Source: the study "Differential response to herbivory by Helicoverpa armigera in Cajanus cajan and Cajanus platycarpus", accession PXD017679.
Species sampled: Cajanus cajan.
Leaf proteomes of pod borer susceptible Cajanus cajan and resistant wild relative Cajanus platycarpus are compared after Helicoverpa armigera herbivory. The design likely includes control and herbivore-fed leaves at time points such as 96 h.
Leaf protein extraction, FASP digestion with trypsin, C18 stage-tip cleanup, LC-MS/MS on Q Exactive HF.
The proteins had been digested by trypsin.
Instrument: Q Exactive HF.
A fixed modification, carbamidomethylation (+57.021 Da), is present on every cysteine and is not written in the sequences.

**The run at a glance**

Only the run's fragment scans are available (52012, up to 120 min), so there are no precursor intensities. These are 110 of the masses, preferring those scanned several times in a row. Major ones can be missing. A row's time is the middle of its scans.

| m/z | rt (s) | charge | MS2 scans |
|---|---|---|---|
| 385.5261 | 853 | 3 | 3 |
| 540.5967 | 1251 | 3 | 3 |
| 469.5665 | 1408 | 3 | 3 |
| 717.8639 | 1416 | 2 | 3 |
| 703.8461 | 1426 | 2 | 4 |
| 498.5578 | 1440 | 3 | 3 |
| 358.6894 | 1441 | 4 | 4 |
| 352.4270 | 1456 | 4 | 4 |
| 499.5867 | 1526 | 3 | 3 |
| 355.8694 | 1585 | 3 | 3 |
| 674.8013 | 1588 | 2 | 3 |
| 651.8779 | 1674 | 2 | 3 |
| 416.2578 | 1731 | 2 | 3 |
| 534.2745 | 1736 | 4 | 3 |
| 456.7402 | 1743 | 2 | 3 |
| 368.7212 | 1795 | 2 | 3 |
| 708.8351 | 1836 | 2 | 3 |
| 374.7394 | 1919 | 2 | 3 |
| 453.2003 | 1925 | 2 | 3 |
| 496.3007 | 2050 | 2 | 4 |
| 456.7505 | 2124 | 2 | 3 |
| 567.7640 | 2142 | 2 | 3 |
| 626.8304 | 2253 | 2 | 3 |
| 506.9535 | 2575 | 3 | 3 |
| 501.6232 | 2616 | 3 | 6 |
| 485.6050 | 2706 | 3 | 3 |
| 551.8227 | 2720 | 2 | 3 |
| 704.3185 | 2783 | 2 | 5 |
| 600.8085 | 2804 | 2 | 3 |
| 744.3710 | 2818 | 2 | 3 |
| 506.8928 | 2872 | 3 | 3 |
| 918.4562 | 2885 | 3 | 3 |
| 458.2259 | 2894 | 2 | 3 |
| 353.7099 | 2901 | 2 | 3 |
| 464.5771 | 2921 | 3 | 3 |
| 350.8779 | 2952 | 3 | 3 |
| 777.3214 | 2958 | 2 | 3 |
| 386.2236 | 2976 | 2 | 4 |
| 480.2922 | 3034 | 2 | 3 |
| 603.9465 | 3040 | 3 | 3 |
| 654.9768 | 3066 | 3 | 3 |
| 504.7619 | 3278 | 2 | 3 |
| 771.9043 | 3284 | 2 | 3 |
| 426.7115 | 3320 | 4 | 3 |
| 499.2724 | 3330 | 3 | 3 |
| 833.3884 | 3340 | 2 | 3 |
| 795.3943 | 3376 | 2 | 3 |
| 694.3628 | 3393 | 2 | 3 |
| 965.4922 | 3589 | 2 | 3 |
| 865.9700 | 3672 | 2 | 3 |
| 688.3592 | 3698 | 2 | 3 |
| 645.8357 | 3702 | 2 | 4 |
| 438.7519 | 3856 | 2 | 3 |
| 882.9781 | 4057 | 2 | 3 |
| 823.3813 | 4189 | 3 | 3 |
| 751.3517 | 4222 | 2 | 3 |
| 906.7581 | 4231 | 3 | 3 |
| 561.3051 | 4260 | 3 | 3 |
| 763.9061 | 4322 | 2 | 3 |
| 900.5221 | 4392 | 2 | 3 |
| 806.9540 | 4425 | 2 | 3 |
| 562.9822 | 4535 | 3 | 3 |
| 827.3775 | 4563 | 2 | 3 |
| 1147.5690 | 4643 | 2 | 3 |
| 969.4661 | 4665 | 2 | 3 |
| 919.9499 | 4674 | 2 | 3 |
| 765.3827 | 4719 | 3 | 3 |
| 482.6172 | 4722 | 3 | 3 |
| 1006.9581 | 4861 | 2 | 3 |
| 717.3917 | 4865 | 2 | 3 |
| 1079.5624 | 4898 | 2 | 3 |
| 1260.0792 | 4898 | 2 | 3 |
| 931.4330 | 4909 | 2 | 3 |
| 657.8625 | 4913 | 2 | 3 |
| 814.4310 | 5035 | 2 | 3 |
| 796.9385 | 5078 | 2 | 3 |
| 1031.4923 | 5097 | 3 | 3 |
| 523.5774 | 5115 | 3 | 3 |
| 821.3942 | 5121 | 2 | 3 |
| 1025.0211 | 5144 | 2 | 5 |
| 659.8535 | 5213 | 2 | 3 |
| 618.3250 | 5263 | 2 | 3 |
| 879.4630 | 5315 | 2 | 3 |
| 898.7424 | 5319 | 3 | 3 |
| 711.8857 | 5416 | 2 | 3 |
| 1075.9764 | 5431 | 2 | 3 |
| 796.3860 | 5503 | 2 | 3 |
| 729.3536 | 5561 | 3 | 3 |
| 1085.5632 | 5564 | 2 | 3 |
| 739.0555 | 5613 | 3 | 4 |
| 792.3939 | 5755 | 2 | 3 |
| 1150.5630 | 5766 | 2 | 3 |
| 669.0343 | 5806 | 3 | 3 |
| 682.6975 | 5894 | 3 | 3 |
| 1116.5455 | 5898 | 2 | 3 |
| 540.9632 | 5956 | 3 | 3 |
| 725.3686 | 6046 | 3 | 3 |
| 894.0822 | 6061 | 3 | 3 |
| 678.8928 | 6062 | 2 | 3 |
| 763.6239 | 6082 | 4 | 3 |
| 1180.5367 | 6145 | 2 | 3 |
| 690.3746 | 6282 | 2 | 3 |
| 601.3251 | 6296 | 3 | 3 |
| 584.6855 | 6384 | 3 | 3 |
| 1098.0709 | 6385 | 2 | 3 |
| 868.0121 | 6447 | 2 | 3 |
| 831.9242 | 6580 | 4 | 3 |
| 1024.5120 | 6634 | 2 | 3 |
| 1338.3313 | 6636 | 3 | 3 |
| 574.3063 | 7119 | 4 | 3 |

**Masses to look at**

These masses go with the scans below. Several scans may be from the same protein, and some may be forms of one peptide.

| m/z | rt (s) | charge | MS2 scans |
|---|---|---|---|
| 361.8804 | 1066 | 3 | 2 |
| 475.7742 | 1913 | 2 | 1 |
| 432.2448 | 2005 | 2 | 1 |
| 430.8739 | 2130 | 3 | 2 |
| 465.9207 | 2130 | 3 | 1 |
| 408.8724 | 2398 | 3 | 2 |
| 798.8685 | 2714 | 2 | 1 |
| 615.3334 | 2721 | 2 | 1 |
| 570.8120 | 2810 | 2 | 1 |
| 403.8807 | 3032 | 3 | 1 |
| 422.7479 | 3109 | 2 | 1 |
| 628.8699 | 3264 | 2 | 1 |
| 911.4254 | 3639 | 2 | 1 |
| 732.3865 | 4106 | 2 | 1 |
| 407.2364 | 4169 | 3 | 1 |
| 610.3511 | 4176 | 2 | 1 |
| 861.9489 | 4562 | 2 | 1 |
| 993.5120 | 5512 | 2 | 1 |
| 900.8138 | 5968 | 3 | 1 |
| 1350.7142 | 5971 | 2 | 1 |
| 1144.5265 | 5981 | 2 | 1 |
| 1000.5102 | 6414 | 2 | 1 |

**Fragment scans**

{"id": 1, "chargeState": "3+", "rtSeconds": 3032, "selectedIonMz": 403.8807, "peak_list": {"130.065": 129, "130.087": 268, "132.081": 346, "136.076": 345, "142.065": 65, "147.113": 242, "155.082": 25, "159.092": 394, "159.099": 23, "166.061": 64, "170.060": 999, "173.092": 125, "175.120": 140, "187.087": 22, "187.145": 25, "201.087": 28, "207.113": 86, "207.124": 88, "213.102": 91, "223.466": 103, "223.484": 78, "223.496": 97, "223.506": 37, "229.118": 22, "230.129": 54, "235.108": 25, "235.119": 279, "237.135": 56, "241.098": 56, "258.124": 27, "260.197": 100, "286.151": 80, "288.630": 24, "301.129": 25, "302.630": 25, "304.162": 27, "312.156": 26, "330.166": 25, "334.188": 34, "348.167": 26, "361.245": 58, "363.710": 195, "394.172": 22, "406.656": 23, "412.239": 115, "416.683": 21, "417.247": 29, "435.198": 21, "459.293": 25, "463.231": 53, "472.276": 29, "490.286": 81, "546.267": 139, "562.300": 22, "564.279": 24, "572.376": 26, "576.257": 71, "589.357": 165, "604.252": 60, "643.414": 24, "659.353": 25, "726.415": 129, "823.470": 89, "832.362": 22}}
Peak labels:
m/z 147.113: y1 +K
m/z 260.197: y2 +I
m/z 361.245: y3 +T
m/z 490.286: y4 +E
m/z 589.357: y5 +V
m/z 726.415: y6 +H
m/z 363.710: y6²⁺
m/z 823.470: y7 +P
m/z 412.239: y7²⁺
m/z 258.124: b2 +WA
m/z 130.087: y1-NH3
m/z 472.276: y4-H2O
m/z 237.135: y4-NH3²⁺
m/z 230.129: a2
m/z 312.156: VET-H2O internal
m/z 330.166: VET internal
m/z 334.188: PHV internal
m/z 435.198: AEPH internal
m/z 463.231: EPHV internal
m/z 564.279: PHVET internal
m/z 159.092: immonium W
ID: WAEPHVETIK
Certainty: 99%
Not ruled out: none close
Source protein: Uncharacterized protein (KK1_009375, A0A151TT31)

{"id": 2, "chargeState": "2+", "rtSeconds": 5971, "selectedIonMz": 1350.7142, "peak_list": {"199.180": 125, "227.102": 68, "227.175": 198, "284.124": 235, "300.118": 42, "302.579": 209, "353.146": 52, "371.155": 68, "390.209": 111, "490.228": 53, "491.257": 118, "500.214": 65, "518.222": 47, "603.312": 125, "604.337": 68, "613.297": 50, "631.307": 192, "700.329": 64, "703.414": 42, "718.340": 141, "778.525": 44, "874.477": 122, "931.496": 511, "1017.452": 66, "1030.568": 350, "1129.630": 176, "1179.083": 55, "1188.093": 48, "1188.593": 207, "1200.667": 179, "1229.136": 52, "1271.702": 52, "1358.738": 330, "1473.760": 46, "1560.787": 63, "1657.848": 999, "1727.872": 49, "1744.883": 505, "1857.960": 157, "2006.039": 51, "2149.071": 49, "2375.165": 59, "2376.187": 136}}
Peak labels:
m/z 390.209: y3 +SQR
m/z 491.257: y4 +T
m/z 604.337: y5 +L
m/z 703.414: y6 +V
m/z 874.477: y8 +GN
m/z 931.496: y9 +G
m/z 1030.568: y10 +V
m/z 1129.630: y11 +V
m/z 1200.667: y12 +A
m/z 1271.702: y13 +A
m/z 1358.738: y14 +S
m/z 1473.760: y15 +D
m/z 1560.787: y16 +S
m/z 1657.848: y17 +P
m/z 1744.883: y18 +S
m/z 1857.960: y19 +L
m/z 2149.071: y22 +GSF
m/z 2375.165: y24 +PE
m/z 1188.093: y24²⁺
m/z 227.175: b2 +IL
m/z 1727.872: y18-NH3
m/z 1179.083: y24-H2O²⁺
m/z 199.180: a2
m/z 227.102: PE internal
m/z 284.124: PEG internal
m/z 300.118: PSD internal
m/z 371.155: PEGS internal
m/z 518.222: PEGSF internal
m/z 631.307: PEGSFL internal
m/z 2376.187: y24 13C
ID: ILVPEGSFLSPSDSAAVVGGNVLTSQR
Certainty: 99%
Not ruled out: none close
Source protein: 5-oxoprolinase (KK1_023605, A0A151T2D5)

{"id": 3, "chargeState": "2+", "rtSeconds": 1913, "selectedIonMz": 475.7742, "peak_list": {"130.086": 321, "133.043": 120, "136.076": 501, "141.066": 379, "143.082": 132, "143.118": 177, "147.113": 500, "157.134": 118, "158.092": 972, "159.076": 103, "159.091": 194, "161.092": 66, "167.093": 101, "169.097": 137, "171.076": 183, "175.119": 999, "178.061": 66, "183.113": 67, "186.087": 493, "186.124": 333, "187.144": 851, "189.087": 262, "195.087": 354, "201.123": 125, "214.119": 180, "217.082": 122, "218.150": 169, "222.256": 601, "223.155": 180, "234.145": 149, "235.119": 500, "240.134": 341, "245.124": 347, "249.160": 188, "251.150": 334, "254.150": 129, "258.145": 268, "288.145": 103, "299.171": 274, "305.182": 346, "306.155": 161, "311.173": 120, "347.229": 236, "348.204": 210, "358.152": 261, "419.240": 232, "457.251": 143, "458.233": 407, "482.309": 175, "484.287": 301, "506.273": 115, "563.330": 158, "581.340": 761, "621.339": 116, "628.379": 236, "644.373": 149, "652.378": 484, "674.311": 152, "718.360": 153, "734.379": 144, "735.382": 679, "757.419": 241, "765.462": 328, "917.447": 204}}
Peak labels:
m/z 147.113: y1 +K
m/z 234.145: y2 +S
m/z 347.229: y3 +L
m/z 484.287: y4 +H
m/z 581.340: y5 +P
m/z 652.378: y6 +A
m/z 765.462: y7 +I
m/z 186.087: b2 +NA
m/z 299.171: b3 +I
m/z 130.086: y1-NH3
m/z 563.330: y5-H2O
m/z 158.092: a2
m/z 306.155: APH internal
m/z 348.204: PHL internal
m/z 419.240: IAPH internal
ID: NAIAPHLSK
Certainty: 99%
Not ruled out: none close
Source protein: Uncharacterized protein (KK1_009375, A0A151TT31)

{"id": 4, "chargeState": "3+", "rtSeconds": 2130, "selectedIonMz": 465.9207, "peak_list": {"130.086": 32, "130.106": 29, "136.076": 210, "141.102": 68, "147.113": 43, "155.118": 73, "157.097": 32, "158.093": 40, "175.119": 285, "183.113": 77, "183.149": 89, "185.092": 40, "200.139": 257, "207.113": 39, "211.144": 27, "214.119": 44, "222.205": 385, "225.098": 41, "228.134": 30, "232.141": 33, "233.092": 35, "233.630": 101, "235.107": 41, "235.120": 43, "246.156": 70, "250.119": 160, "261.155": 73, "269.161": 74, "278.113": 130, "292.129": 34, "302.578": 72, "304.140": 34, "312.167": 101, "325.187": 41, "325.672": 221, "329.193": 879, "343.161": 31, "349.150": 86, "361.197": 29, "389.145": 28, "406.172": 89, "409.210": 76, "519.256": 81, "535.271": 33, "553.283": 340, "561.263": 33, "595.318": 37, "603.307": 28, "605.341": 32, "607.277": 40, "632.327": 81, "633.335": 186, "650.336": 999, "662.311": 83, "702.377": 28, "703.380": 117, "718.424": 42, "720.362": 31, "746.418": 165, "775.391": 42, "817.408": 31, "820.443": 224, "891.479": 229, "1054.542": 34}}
Peak labels:
m/z 175.119: y1 +R
m/z 232.141: y2 +G
m/z 329.193: y3 +P
m/z 233.630: y4²⁺ +H
m/z 553.283: y5 +S
m/z 650.336: y6 +P
m/z 325.672: y6²⁺
m/z 820.443: y8 +GL
m/z 891.479: y9 +A
m/z 1054.542: y10 +Y
m/z 633.335: b6
m/z 746.418: b7 +L
m/z 158.093: y1-NH3
m/z 312.167: y3-NH3
m/z 535.271: y5-H2O
m/z 632.327: y6-H2O
m/z 211.144: b2-NH3
m/z 325.187: b3-NH3
m/z 605.341: a6
m/z 718.424: a7
m/z 157.097: PS-CO internal
m/z 185.092: PS internal
m/z 207.113: YA-CO internal
m/z 214.119: VN internal
m/z 225.098: SH internal
m/z 235.107: YA internal
m/z 235.120: HP internal
m/z 250.119: NY-CO internal
m/z 278.113: NY internal
m/z 292.129: YAG internal
m/z 349.150: NYA internal
m/z 406.172: NYAG internal
m/z 136.076: immonium Y
ID: KVNYAGLPSHPGR
Certainty: 99%
Not ruled out: none close
Source protein: cysteine-S-conjugate beta-lyase (KK1_032061, A0A151RUY6)

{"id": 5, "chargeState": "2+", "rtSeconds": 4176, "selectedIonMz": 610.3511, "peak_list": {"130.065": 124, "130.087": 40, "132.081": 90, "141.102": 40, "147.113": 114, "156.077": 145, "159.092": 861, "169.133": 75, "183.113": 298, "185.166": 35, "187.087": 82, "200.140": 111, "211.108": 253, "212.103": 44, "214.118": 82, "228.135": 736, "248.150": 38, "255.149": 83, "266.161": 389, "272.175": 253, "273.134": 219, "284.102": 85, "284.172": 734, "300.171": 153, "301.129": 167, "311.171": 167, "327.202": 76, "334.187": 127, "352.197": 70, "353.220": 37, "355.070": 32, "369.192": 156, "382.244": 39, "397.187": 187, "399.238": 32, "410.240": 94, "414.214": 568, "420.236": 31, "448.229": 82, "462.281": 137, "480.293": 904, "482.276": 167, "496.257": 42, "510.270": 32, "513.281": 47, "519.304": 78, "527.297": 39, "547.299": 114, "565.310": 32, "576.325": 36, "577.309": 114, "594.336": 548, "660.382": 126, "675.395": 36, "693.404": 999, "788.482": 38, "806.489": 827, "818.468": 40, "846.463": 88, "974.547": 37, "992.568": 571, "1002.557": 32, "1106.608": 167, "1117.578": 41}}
Peak labels:
m/z 147.113: y1 +K
m/z 284.172: y2 +H
m/z 480.293: y4 +PV
m/z 594.336: y5 +N
m/z 693.404: y6 +V
m/z 806.489: y7 +L
m/z 992.568: y8 +W
m/z 1106.608: y9 +N
m/z 228.135: b2 +IN
m/z 414.214: b3 +W
m/z 527.297: b4 +L
m/z 130.087: y1-NH3
m/z 266.161: y2-H2O
m/z 462.281: y4-H2O
m/z 577.309: y5-NH3
m/z 211.108: b2-NH3
m/z 397.187: b3-NH3
m/z 510.270: b4-NH3
m/z 200.140: a2
m/z 212.103: NP internal
m/z 214.118: VN internal
m/z 272.175: WL-CO internal
m/z 273.134: NW-CO internal
m/z 300.171: WL internal
m/z 301.129: NW internal
m/z 311.171: VNP internal
m/z 327.202: LVN internal
m/z 334.187: PVH internal
m/z 399.238: WLV internal
m/z 410.240: VNPV internal
m/z 448.229: NPVH internal
m/z 513.281: NWLV internal
m/z 159.092: immonium W
ID: INWLVNPVHK
Certainty: 99%
Not ruled out: none close
Source protein: Ribosomal protein L15 (KK1_001590, A0A151SKQ7)

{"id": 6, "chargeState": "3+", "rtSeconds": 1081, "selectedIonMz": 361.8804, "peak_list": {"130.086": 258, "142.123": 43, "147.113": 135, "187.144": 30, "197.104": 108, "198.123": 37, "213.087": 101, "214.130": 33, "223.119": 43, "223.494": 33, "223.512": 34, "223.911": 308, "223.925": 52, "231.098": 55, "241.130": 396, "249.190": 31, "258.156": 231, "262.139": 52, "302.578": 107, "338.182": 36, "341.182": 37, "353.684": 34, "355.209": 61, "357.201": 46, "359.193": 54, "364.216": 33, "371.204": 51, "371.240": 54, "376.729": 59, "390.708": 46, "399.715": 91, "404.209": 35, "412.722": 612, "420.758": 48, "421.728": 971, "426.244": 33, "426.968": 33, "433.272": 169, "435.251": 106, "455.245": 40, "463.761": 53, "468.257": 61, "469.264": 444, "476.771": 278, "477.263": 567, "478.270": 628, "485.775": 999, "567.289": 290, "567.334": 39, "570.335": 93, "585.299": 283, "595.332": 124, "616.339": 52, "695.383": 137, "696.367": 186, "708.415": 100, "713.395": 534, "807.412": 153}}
Peak labels:
m/z 147.113: y1 +K
m/z 262.139: y2 +D
m/z 359.193: y3 +P
m/z 616.339: y5 +TR
m/z 713.395: y6 +P
m/z 357.201: y6²⁺
m/z 435.251: y7²⁺ +R
m/z 485.775: y8²⁺ +T
m/z 371.240: b3 +LTR
m/z 469.264: b8²⁺
m/z 130.086: y1-NH3
m/z 341.182: y3-H2O
m/z 695.383: y6-H2O
m/z 696.367: y6-NH3
m/z 426.244: y7-H2O²⁺
m/z 476.771: y8-H2O²⁺
m/z 477.263: y8-NH3²⁺
m/z 708.415: b6-NH3
m/z 187.144: a2
m/z 213.087: PD internal
m/z 258.156: TR internal
m/z 355.209: TRP internal
m/z 567.289: PTRPD internal
ID: LTRPTRPDK
Certainty: 99%
Not ruled out: none close
Source protein: Ribosomal protein L15 (KK1_001590, A0A151SKQ7)

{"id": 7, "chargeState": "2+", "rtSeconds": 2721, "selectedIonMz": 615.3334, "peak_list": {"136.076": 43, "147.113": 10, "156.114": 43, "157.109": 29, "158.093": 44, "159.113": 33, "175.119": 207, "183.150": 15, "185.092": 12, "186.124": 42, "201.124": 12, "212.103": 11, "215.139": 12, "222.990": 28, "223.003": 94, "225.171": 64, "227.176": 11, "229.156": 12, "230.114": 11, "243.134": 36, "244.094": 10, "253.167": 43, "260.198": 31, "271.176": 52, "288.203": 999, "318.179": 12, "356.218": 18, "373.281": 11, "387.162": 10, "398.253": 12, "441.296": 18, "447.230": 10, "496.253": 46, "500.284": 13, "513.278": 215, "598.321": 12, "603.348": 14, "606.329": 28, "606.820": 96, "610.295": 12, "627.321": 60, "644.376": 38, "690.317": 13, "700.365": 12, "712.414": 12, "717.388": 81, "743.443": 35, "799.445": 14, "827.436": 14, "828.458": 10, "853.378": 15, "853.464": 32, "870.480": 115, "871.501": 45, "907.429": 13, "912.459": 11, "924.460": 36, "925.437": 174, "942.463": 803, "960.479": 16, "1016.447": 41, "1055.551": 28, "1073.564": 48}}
Peak labels:
m/z 175.119: y1 +R
m/z 288.203: y2 +L
m/z 603.348: y5 +LSD
m/z 717.388: y6 +N
m/z 960.479: y8 +QD
m/z 1073.564: y9 +I
m/z 398.253: b3 +RIQ
m/z 513.278: b4 +D
m/z 627.321: b5 +N
m/z 827.436: b7 +LS
m/z 942.463: b8 +D
m/z 1055.551: b9 +L
m/z 157.109: y1-H2O
m/z 158.093: y1-NH3
m/z 271.176: y2-NH3
m/z 700.365: y6-NH3
m/z 253.167: b2-NH3
m/z 496.253: b4-NH3
m/z 610.295: b5-NH3
m/z 924.460: b8-H2O
m/z 925.437: b8-NH3
m/z 799.445: a7
m/z 606.329: p-H2O²⁺
m/z 606.820: p-NH3²⁺
m/z 201.124: LS internal
m/z 244.094: QD internal
ID: RIQDNLSDLR
Certainty: 99%
Not ruled out: none close
Source protein: 5-oxoprolinase (KK1_023605, A0A151T2D5)

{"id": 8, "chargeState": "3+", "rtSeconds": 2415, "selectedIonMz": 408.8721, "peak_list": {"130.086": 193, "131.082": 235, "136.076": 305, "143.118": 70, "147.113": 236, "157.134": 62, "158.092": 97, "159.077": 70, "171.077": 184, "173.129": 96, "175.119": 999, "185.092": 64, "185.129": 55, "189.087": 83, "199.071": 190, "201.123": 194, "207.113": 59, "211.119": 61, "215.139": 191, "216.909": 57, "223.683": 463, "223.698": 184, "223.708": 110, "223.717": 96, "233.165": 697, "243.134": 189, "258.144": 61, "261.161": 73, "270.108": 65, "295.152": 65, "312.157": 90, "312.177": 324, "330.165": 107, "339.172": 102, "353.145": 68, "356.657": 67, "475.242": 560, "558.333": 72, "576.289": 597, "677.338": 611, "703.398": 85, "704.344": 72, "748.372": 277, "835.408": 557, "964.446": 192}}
Peak labels:
m/z 175.119: y1 +R
m/z 312.177: y2 +H
m/z 475.242: y3 +Y
m/z 576.289: y4 +T
m/z 677.338: y5 +T
m/z 339.172: y5²⁺
m/z 748.372: y6 +A
m/z 835.408: y7 +S
m/z 964.446: y8 +E
m/z 261.161: b2 +FL
m/z 158.092: y1-NH3
m/z 295.152: y2-NH3
m/z 330.165: y5-H2O²⁺
m/z 233.165: a2
m/z 131.082: SA-CO internal
m/z 159.077: SA internal
m/z 215.139: LE-CO internal
m/z 243.134: LE internal
m/z 136.076: immonium Y
ID: FLESATTYHR
Certainty: 99%
Not ruled out: none close
Source protein: Uncharacterized protein (KK1_009375, A0A151TT31)

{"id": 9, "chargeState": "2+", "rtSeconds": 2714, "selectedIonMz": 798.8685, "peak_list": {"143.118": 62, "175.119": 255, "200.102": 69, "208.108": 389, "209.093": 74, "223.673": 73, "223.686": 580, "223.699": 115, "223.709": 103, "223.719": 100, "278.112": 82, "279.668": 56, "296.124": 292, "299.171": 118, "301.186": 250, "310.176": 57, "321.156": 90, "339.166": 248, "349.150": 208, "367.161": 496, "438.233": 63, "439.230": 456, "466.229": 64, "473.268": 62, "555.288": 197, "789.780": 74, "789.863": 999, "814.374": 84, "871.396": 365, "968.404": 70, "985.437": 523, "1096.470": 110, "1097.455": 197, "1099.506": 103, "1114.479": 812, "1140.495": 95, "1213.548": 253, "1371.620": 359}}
Peak labels:
m/z 175.119: y1 +R
m/z 439.230: y3 +YT
m/z 814.374: y6 +PYD
m/z 871.396: y7 +G
m/z 985.437: y8 +N
m/z 1114.479: y9 +E
m/z 1213.548: y10 +V
m/z 1371.620: y12 +SA
m/z 968.404: y8-NH3
m/z 1096.470: y9-H2O
m/z 1097.455: y9-NH3
m/z 208.108: b2-H2O
m/z 209.093: b2-NH3
m/z 296.124: b3-NH3
m/z 367.161: b4-NH3
m/z 466.229: b5-NH3
m/z 1140.495: b11-H2O
m/z 789.863: p-H2O²⁺
ID: QPSAVENGPYDYTR
Certainty: 99%
Not ruled out: none close
Source protein: cysteine-S-conjugate beta-lyase (KK1_032061, A0A151RUY6)

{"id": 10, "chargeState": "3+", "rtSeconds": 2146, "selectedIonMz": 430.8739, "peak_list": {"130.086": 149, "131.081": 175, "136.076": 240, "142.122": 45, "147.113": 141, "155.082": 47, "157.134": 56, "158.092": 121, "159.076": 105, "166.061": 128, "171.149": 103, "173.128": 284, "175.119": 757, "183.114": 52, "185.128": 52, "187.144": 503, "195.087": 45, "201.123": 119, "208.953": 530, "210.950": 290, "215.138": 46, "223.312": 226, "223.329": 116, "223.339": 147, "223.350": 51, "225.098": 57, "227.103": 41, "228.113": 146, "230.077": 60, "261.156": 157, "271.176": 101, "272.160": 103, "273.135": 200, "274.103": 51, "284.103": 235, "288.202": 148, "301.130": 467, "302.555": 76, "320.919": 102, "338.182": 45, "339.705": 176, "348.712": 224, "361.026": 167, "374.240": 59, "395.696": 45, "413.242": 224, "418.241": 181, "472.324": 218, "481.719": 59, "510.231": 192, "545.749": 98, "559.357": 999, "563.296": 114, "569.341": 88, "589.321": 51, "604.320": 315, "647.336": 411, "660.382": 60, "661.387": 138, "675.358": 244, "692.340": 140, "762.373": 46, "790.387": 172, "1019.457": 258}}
Peak labels:
m/z 175.119: y1 +R
m/z 418.241: y3 +KD
m/z 604.320: y4 +W
m/z 675.358: y5 +A
m/z 338.182: y5²⁺
m/z 790.387: y6 +D
m/z 395.696: y6²⁺
m/z 481.719: y8²⁺ +GD
m/z 1019.457: y9 +G
m/z 510.231: y9²⁺
m/z 545.749: y10²⁺ +A
m/z 201.123: b2 +LS
m/z 272.160: b3 +A
m/z 158.092: y1-NH3
m/z 183.114: b2-H2O
m/z 173.128: a2
m/z 230.077: GGD internal
ID: LSAGGDDAWKDR
Certainty: 99%
Not ruled out: none close
Source protein: Transportin-1 (KK1_008387, A0A151TQB2)

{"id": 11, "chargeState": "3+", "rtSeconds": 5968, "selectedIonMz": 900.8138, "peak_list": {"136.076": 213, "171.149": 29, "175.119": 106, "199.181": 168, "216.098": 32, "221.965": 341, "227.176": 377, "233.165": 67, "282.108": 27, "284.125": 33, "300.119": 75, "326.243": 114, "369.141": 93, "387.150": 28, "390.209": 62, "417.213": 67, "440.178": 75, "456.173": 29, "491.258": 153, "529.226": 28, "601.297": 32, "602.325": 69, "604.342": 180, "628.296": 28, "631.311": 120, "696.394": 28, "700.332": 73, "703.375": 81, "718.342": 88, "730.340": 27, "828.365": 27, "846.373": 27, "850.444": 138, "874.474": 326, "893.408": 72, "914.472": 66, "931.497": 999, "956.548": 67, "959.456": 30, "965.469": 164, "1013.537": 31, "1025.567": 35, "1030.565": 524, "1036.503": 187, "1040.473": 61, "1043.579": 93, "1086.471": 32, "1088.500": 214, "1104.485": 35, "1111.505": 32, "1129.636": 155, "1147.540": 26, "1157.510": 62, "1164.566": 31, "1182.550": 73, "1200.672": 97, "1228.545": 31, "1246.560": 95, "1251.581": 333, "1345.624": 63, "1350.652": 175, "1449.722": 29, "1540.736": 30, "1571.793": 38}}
The same neutral mass as scan 2, in a different charge state and at about the same time. The peaks in common include that scan's y3, y4, y5, y8, y9, y10, y11 and y12.
Peak labels:
m/z 175.119: y1 +R
m/z 390.209: y3 +SQ
m/z 491.258: y4 +T
m/z 604.342: y5 +L
m/z 874.474: y8 +GNV
m/z 931.497: y9 +G
m/z 1030.565: y10 +V
m/z 1129.636: y11 +V
m/z 1200.672: y12 +A
m/z 227.176: b2 +IL
m/z 326.243: b3 +V
m/z 696.394: b7
m/z 956.548: b9 +FL
m/z 1043.579: b10 +S
m/z 1571.793: b16
m/z 914.472: y9-NH3
m/z 1013.537: y10-NH3
m/z 1025.567: b10-H2O
m/z 199.181: a2
m/z 216.098: SQ internal
m/z 282.108: PSD-H2O internal
m/z 284.125: PEG internal
m/z 300.119: PSD internal
m/z 387.150: SPSD internal
m/z 529.226: PSDSAA internal
m/z 631.311: PEGSFL internal
ID: ILVPEGSFLSPSDSAAVVGGNVLTSQR
Certainty: 99%
Not ruled out: none close
Source protein: 5-oxoprolinase (KK1_023605, A0A151T2D5)
Probably mixed in: FHGSTTNTLEYVVSQADFTAENLR, 3+, precursor 900.77. Ions: y5 602.325, y6 703.375, b8 846.373, y7 850.444, b9 959.456, y8 965.469, y9 1036.503, b10 1088.500, y10 1164.566

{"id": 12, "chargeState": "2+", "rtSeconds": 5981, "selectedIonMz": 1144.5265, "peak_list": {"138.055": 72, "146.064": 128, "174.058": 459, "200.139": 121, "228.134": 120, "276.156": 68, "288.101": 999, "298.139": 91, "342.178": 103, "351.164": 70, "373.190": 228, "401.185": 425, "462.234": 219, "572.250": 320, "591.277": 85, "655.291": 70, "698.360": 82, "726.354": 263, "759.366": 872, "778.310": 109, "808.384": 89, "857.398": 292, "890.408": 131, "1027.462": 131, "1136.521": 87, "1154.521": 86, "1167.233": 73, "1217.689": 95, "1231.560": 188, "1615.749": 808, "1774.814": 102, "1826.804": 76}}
Peak labels: none
ID: unknown

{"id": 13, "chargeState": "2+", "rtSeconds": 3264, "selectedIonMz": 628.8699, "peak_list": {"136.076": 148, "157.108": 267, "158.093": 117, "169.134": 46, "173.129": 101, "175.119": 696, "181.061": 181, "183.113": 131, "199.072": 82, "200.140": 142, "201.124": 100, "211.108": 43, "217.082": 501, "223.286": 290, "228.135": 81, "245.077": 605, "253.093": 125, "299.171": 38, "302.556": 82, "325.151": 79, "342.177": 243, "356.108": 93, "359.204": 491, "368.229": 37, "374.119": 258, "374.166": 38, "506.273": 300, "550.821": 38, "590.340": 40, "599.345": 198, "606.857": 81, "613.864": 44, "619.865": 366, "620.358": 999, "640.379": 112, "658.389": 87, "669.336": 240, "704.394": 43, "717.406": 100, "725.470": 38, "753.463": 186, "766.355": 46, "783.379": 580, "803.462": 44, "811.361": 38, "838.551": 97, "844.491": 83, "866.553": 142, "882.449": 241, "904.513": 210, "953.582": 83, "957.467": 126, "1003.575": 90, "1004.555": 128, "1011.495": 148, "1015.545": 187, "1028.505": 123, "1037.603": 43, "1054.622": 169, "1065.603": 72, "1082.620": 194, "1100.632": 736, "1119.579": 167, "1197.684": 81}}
Peak labels:
m/z 175.119: y1 +R
m/z 704.394: y6
m/z 803.462: y7 +V
m/z 904.513: y8 +T
m/z 1003.575: y9 +V
m/z 1100.632: y10 +P
m/z 550.821: y10²⁺
m/z 640.379: b6
m/z 753.463: b7 +I
m/z 866.553: b8 +L
m/z 953.582: b9 +S
m/z 1082.620: b10 +E
m/z 157.108: y1-H2O
m/z 158.093: y1-NH3
m/z 374.166: y3-NH3
m/z 368.229: b7-H2O²⁺
m/z 1065.603: b10-NH3
m/z 725.470: a7
m/z 838.551: a8
m/z 1054.622: a10
m/z 619.865: p-H2O²⁺
m/z 620.358: p-NH3²⁺
ID: RPVTVSILSER
Certainty: 99%
Not ruled out: none close
Source protein: 5-oxoprolinase (KK1_023605, A0A151T2D5)
Probably mixed in: DEEVNYFPSR, 2+, precursor 628.28. Ions: b2 245.077, y3 359.204, b3 374.119, y4 506.273, y5 669.336, y6 783.379, y7 882.449, y8 1011.495

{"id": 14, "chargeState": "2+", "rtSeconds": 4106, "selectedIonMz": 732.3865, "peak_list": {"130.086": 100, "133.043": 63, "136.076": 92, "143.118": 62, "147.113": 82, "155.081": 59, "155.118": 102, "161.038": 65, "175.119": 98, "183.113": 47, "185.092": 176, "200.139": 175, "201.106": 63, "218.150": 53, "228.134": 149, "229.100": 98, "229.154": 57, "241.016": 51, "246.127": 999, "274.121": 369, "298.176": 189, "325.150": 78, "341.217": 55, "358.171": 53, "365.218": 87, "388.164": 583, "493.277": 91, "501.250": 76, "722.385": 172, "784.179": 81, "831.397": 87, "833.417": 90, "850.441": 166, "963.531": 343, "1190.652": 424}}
Peak labels:
m/z 147.113: y1 +K
m/z 218.150: y2 +A
m/z 365.218: y3 +F
m/z 493.277: y4 +Q
m/z 722.385: y6 +TQ
m/z 850.441: y7 +Q
m/z 963.531: y8 +I
m/z 1190.652: y10 +NI
m/z 274.121: b2 +CI
m/z 388.164: b3 +N
m/z 501.250: b4 +I
m/z 130.086: y1-NH3
m/z 200.139: y2-H2O
m/z 833.417: y7-NH3
m/z 133.043: a1
m/z 246.127: a2
m/z 228.134: IN internal
m/z 341.217: INI internal
m/z 358.171: QTQ internal
ID: CINIIQTQQFAK
Certainty: 99%
Not ruled out: none close
Source protein: Transportin-1 (KK1_008387, A0A151TQB2)

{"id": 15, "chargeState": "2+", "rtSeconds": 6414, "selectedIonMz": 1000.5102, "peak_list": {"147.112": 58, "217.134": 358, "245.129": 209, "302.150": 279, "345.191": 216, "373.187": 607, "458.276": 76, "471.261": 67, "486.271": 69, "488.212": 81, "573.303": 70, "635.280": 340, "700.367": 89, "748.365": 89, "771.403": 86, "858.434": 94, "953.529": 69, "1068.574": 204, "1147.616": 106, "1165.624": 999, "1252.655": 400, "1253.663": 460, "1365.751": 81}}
Peak labels:
m/z 147.112: y1 +K
m/z 858.434: y7
m/z 1068.574: y9 +PL
m/z 1165.624: y10 +P
m/z 1252.655: y11 +S
m/z 1365.751: y12 +I
m/z 635.280: b6
m/z 748.365: b7 +I
m/z 1147.616: y10-H2O
m/z 217.134: PF-CO internal
m/z 245.129: PF internal
m/z 302.150: PFG internal
m/z 373.187: PFGA internal
m/z 471.261: PPLY internal
m/z 486.271: PFGAI internal
m/z 573.303: PFGAIS internal
m/z 700.367: PPLYQT internal
m/z 1253.663: y11 13C
ID: FDPFGAISPPLYQTATFK
Certainty: 90%
Not ruled out: none close
Source protein: cysteine-S-conjugate beta-lyase (KK1_032061, A0A151RUY6)

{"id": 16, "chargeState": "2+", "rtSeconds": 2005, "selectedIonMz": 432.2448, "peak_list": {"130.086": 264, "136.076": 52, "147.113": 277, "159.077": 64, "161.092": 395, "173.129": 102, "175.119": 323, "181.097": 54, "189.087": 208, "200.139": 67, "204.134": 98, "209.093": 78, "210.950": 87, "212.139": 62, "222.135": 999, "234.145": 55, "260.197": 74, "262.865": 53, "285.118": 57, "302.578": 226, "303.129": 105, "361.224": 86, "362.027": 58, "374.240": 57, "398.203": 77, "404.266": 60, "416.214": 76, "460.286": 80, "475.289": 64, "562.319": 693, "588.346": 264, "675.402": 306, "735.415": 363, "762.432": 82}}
Peak labels:
m/z 147.113: y1 +K
m/z 260.197: y2 +I
m/z 374.240: y3 +N
m/z 475.289: y4 +T
m/z 562.319: y5 +S
m/z 675.402: y6 +I
m/z 762.432: y7 +S
m/z 189.087: b2 +TS
m/z 130.086: y1-NH3
m/z 161.092: a2
m/z 285.118: STN-H2O internal
m/z 303.129: STN internal
m/z 416.214: ISTN internal
ID: TSISTNIK
Certainty: 99%
Not ruled out: none close
Source protein: 5-oxoprolinase (KK1_023605, A0A151T2D5)

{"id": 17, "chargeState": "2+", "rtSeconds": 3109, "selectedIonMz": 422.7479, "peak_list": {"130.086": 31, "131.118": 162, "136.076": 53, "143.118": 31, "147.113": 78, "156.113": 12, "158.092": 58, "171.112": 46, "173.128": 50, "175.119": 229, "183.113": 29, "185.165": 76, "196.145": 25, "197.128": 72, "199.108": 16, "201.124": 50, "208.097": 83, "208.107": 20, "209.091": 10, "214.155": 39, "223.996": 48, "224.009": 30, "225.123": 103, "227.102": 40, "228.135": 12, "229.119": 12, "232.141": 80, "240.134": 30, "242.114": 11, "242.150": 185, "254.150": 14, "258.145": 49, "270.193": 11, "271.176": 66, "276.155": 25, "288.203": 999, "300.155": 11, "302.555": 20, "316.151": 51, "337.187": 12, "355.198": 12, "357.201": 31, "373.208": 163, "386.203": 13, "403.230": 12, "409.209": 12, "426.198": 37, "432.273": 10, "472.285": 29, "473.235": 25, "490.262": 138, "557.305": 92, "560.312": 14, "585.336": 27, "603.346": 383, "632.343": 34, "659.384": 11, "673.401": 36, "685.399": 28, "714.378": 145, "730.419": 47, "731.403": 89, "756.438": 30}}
Peak labels:
m/z 175.119: y1 +R
m/z 288.203: y2 +I
m/z 403.230: y3 +D
m/z 490.262: y4 +S
m/z 603.346: y5 +I
m/z 731.403: y6 +Q
m/z 242.150: b2 +LQ
m/z 158.092: y1-NH3
m/z 270.193: y2-H2O
m/z 271.176: y2-NH3
m/z 386.203: y3-NH3
m/z 473.235: y4-NH3
m/z 585.336: y5-H2O
m/z 714.378: y6-NH3
m/z 357.201: y6-H2O²⁺
m/z 225.123: b2-NH3
m/z 214.155: a2
m/z 173.128: IS-CO internal
m/z 183.113: IS-H2O internal
m/z 201.124: IS internal
m/z 229.119: DI internal
m/z 316.151: ISD internal
ID: LQISDIR
Certainty: 99%
Not ruled out: none close
Source protein: cysteine-S-conjugate beta-lyase (KK1_032061, A0A151RUY6)

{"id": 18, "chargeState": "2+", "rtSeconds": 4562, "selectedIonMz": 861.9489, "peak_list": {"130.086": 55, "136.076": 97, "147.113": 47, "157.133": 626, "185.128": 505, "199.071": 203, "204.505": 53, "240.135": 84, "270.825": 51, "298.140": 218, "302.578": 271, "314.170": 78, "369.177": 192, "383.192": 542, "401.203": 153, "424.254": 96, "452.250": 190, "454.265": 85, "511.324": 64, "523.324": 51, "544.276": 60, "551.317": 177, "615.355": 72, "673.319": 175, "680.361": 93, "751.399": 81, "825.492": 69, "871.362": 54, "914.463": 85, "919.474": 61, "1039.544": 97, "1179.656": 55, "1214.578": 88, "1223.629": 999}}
Peak labels:
m/z 147.113: y1 +K
m/z 544.276: y4 +AYY
m/z 673.319: y5 +E
m/z 1039.544: y9
m/z 1223.629: y11 +PS
m/z 185.128: b2 +AI
m/z 314.170: b3 +E
m/z 401.203: b4 +S
m/z 130.086: y1-NH3
m/z 383.192: b4-H2O
m/z 157.133: a2
m/z 452.250: PSGPI internal
m/z 551.317: PSGPIV internal
m/z 136.076: immonium Y
ID: AIESVPSGPIVEAYYK
Certainty: 99%
Not ruled out: none close
Source protein: 5-oxoprolinase (KK1_023605, A0A151T2D5)

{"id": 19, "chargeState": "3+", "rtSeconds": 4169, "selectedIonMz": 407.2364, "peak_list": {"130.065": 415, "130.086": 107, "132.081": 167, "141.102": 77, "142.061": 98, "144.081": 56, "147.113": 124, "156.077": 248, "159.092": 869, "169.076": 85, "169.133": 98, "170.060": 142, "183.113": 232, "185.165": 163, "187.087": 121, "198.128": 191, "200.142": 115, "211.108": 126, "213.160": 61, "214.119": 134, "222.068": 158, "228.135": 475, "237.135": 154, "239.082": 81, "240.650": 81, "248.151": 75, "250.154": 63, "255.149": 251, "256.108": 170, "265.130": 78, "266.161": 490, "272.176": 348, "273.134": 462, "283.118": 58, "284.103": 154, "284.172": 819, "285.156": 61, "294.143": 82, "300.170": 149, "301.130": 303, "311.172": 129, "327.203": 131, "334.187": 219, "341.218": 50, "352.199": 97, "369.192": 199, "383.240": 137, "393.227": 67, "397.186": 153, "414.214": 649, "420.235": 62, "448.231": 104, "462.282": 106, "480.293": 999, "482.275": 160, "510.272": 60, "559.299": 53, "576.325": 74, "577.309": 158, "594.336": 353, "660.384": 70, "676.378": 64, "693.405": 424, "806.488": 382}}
The same neutral mass as scan 5, at another charge and at about the same time. Shared peaks include scan 5's b2, b3, y1, y2, y4, y5, y6 and y7.
Peak labels:
m/z 147.113: y1 +K
m/z 284.172: y2 +H
m/z 383.240: y3 +V
m/z 480.293: y4 +P
m/z 240.650: y4²⁺
m/z 594.336: y5 +N
m/z 693.405: y6 +V
m/z 806.488: y7 +L
m/z 228.135: b2 +IN
m/z 414.214: b3 +W
m/z 130.086: y1-NH3
m/z 266.161: y2-H2O
m/z 462.282: y4-H2O
m/z 577.309: y5-NH3
m/z 676.378: y6-NH3
m/z 211.108: b2-NH3
m/z 397.186: b3-NH3
m/z 510.272: b4-NH3
m/z 200.142: a2
m/z 185.165: LV-CO internal
m/z 213.160: LV internal
m/z 214.119: VN internal
m/z 237.135: VH internal
m/z 272.176: WL-CO internal
m/z 273.134: NW-CO internal
m/z 300.170: WL internal
m/z 301.130: NW internal
m/z 311.172: VNP internal
m/z 327.203: LVN internal
m/z 334.187: PVH internal
m/z 448.231: NPVH internal
m/z 159.092: immonium W
ID: INWLVNPVHK
Certainty: 99%
Not ruled out: none close
Source protein: Ribosomal protein L15 (KK1_001590, A0A151SKQ7)

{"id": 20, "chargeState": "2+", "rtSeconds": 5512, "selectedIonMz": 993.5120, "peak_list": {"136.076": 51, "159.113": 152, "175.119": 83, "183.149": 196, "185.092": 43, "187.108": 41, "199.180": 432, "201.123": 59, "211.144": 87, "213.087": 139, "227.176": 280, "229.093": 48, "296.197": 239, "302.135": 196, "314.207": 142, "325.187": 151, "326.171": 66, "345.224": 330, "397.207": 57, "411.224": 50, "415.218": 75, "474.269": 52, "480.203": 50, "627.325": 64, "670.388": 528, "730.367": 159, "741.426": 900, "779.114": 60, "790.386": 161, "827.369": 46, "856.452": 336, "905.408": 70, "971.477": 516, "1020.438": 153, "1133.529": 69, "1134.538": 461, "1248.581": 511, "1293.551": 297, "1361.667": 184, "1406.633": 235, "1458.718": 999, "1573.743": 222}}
Peak labels:
m/z 175.119: y1 +R
m/z 345.224: y3 +GI
m/z 474.269: y4 +E
m/z 670.388: y6 +PV
m/z 741.426: y7 +A
m/z 856.452: y8 +D
m/z 971.477: y9 +D
m/z 1134.538: y10 +Y
m/z 1248.581: y11 +N
m/z 1361.667: y12 +L
m/z 1458.718: y13 +P
m/z 1573.743: y14 +D
m/z 227.176: b2 +LL
m/z 314.207: b3 +S
m/z 296.197: b3-H2O
m/z 199.180: a2
m/z 159.113: SV-CO internal
m/z 183.149: PL-CO internal
m/z 185.092: DP-CO internal
m/z 187.108: SV internal
m/z 201.123: LS internal
m/z 211.144: PL internal
m/z 213.087: DP internal
m/z 302.135: SVD internal
m/z 325.187: PLN internal
m/z 326.171: DPL internal
m/z 397.207: APVE internal
m/z 415.218: LSVD internal
m/z 136.076: immonium Y
ID: LLSVDPLNYDDAPVEGIR
Certainty: 99%
Not ruled out: none close
Source protein: 5-oxoprolinase (KK1_023605, A0A151T2D5)

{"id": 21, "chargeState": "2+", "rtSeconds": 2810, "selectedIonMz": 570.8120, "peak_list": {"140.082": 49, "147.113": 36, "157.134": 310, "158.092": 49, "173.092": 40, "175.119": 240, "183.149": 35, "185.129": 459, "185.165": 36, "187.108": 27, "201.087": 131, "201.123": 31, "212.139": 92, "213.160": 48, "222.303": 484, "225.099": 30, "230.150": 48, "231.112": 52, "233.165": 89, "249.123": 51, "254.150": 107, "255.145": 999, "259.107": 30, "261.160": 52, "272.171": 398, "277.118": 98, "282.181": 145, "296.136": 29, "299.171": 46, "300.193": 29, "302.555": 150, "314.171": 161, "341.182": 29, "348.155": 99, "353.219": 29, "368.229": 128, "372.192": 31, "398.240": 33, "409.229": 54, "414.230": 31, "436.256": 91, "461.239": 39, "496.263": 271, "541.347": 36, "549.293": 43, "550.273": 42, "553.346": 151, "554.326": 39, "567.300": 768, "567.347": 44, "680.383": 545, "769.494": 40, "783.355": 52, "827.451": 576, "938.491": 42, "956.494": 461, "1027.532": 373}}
Peak labels:
m/z 175.119: y1 +R
m/z 272.171: y2 +P
m/z 409.229: y3 +H
m/z 496.263: y4 +S
m/z 567.300: y5 +A
m/z 680.383: y6 +L
m/z 827.451: y7 +F
m/z 414.230: y7²⁺
m/z 956.494: y8 +E
m/z 1027.532: y9 +A
m/z 185.129: b2 +IA
m/z 314.171: b3 +E
m/z 461.239: b4 +F
m/z 158.092: y1-NH3
m/z 255.145: y2-NH3
m/z 549.293: y5-H2O
m/z 550.273: y5-NH3
m/z 938.491: y8-H2O
m/z 157.134: a2
m/z 173.092: AE-CO internal
m/z 201.087: AE internal
m/z 225.099: SH internal
m/z 233.165: FL-CO internal
m/z 249.123: EF-CO internal
m/z 259.107: EF-H2O internal
m/z 261.160: FL internal
m/z 277.118: EF internal
m/z 296.136: ASH internal
m/z 348.155: AEF internal
ID: IAEFLASHPR
Certainty: 99%
Not ruled out: none close
Source protein: cysteine-S-conjugate beta-lyase (KK1_032061, A0A151RUY6)

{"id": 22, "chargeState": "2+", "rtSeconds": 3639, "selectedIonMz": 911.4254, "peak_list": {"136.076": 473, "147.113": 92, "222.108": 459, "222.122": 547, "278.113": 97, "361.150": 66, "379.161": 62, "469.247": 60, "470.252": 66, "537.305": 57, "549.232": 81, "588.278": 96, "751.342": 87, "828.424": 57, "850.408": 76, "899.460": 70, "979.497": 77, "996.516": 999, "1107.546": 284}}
Peak labels:
m/z 147.113: y1 +K
m/z 537.305: y4 +QYV
m/z 828.424: y6 +YQ
m/z 899.460: y7 +A
m/z 996.516: y8 +P
m/z 979.497: y8-NH3
m/z 1107.546: y9-NH3
m/z 549.232: b5-H2O
m/z 278.113: YN internal
m/z 361.150: TYN-H2O internal
m/z 379.161: TYN internal
m/z 588.278: PAYQQ internal
m/z 751.342: PAYQQY internal
m/z 136.076: immonium Y
ID: STYNTMQPAYQQYVK
Certainty: 90%
Not ruled out: none close
Source protein: Transportin-1 (KK1_008387, A0A151TQB2)

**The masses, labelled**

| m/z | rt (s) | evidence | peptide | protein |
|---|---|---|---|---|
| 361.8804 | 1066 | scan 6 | LTRPTRPDK | Ribosomal protein L15 (A0A151SKQ7) |
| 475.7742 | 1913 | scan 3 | NAIAPHLSK | Uncharacterized protein (A0A151TT31) |
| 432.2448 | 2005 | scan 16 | TSISTNIK | 5-oxoprolinase (A0A151T2D5) |
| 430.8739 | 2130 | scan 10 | LSAGGDDAWKDR | Transportin-1 (A0A151TQB2) |
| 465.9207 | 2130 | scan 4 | KVNYAGLPSHPGR | cysteine-S-conjugate beta-lyase (A0A151RUY6) |
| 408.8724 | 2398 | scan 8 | FLESATTYHR | Uncharacterized protein (A0A151TT31) |
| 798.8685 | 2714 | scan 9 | QPSAVENGPYDYTR | cysteine-S-conjugate beta-lyase (A0A151RUY6) |
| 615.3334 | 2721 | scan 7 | RIQDNLSDLR | 5-oxoprolinase (A0A151T2D5) |
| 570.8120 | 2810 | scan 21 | IAEFLASHPR | cysteine-S-conjugate beta-lyase (A0A151RUY6) |
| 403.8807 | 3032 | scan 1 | WAEPHVETIK | Uncharacterized protein (A0A151TT31) |
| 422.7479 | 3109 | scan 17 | LQISDIR | cysteine-S-conjugate beta-lyase (A0A151RUY6) |
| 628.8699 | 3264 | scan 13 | RPVTVSILSER | 5-oxoprolinase (A0A151T2D5) |
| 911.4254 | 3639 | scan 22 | STYNTMQPAYQQYVK | Transportin-1 (A0A151TQB2) |
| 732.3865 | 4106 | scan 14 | CINIIQTQQFAK | Transportin-1 (A0A151TQB2) |
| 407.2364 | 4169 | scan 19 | INWLVNPVHK | Ribosomal protein L15 (A0A151SKQ7) |
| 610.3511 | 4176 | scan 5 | INWLVNPVHK | Ribosomal protein L15 (A0A151SKQ7) |
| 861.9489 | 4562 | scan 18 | AIESVPSGPIVEAYYK | 5-oxoprolinase (A0A151T2D5) |
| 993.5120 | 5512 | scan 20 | LLSVDPLNYDDAPVEGIR | 5-oxoprolinase (A0A151T2D5) |
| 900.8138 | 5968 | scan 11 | ILVPEGSFLSPSDSAAVVGGNVLTSQR | 5-oxoprolinase (A0A151T2D5) |
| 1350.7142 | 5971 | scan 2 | ILVPEGSFLSPSDSAAVVGGNVLTSQR | 5-oxoprolinase (A0A151T2D5) |
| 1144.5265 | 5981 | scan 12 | unassigned | - |
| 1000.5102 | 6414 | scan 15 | FDPFGAISPPLYQTATFK | cysteine-S-conjugate beta-lyase (A0A151RUY6) |

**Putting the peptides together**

- Scans 1, 3 and 8: 3 peptides of Uncharacterized protein (KK1_009375, A0A151TT31). These scans cover residues 251-260, 298-306 and 358-367 of its 448 residues.
- Scans 2, 7, 11, 13, 16, 18 and 20: 6 peptides of 5-oxoprolinase (KK1_023605, A0A151T2D5). These scans cover residues 37-54, 488-503, 600-607, 757-766, 814-840 and 943-953 of its 1012 residues.
- Scans 4, 9, 15, 17 and 21: 5 peptides of cysteine-S-conjugate beta-lyase (KK1_032061, A0A151RUY6). These scans cover residues 21-52, 154-160, 264-273 and 276-288 of its 386 residues.
- Scans 5, 6 and 19: 2 peptides of Ribosomal protein L15 (KK1_001590, A0A151SKQ7). These scans cover residues 55-63 and 164-173 of its 220 residues.
- Scans 10, 14 and 22: 3 peptides of Transportin-1 (KK1_008387, A0A151TQB2). These scans cover residues 83-97, 400-411 and 613-624 of its 893 residues.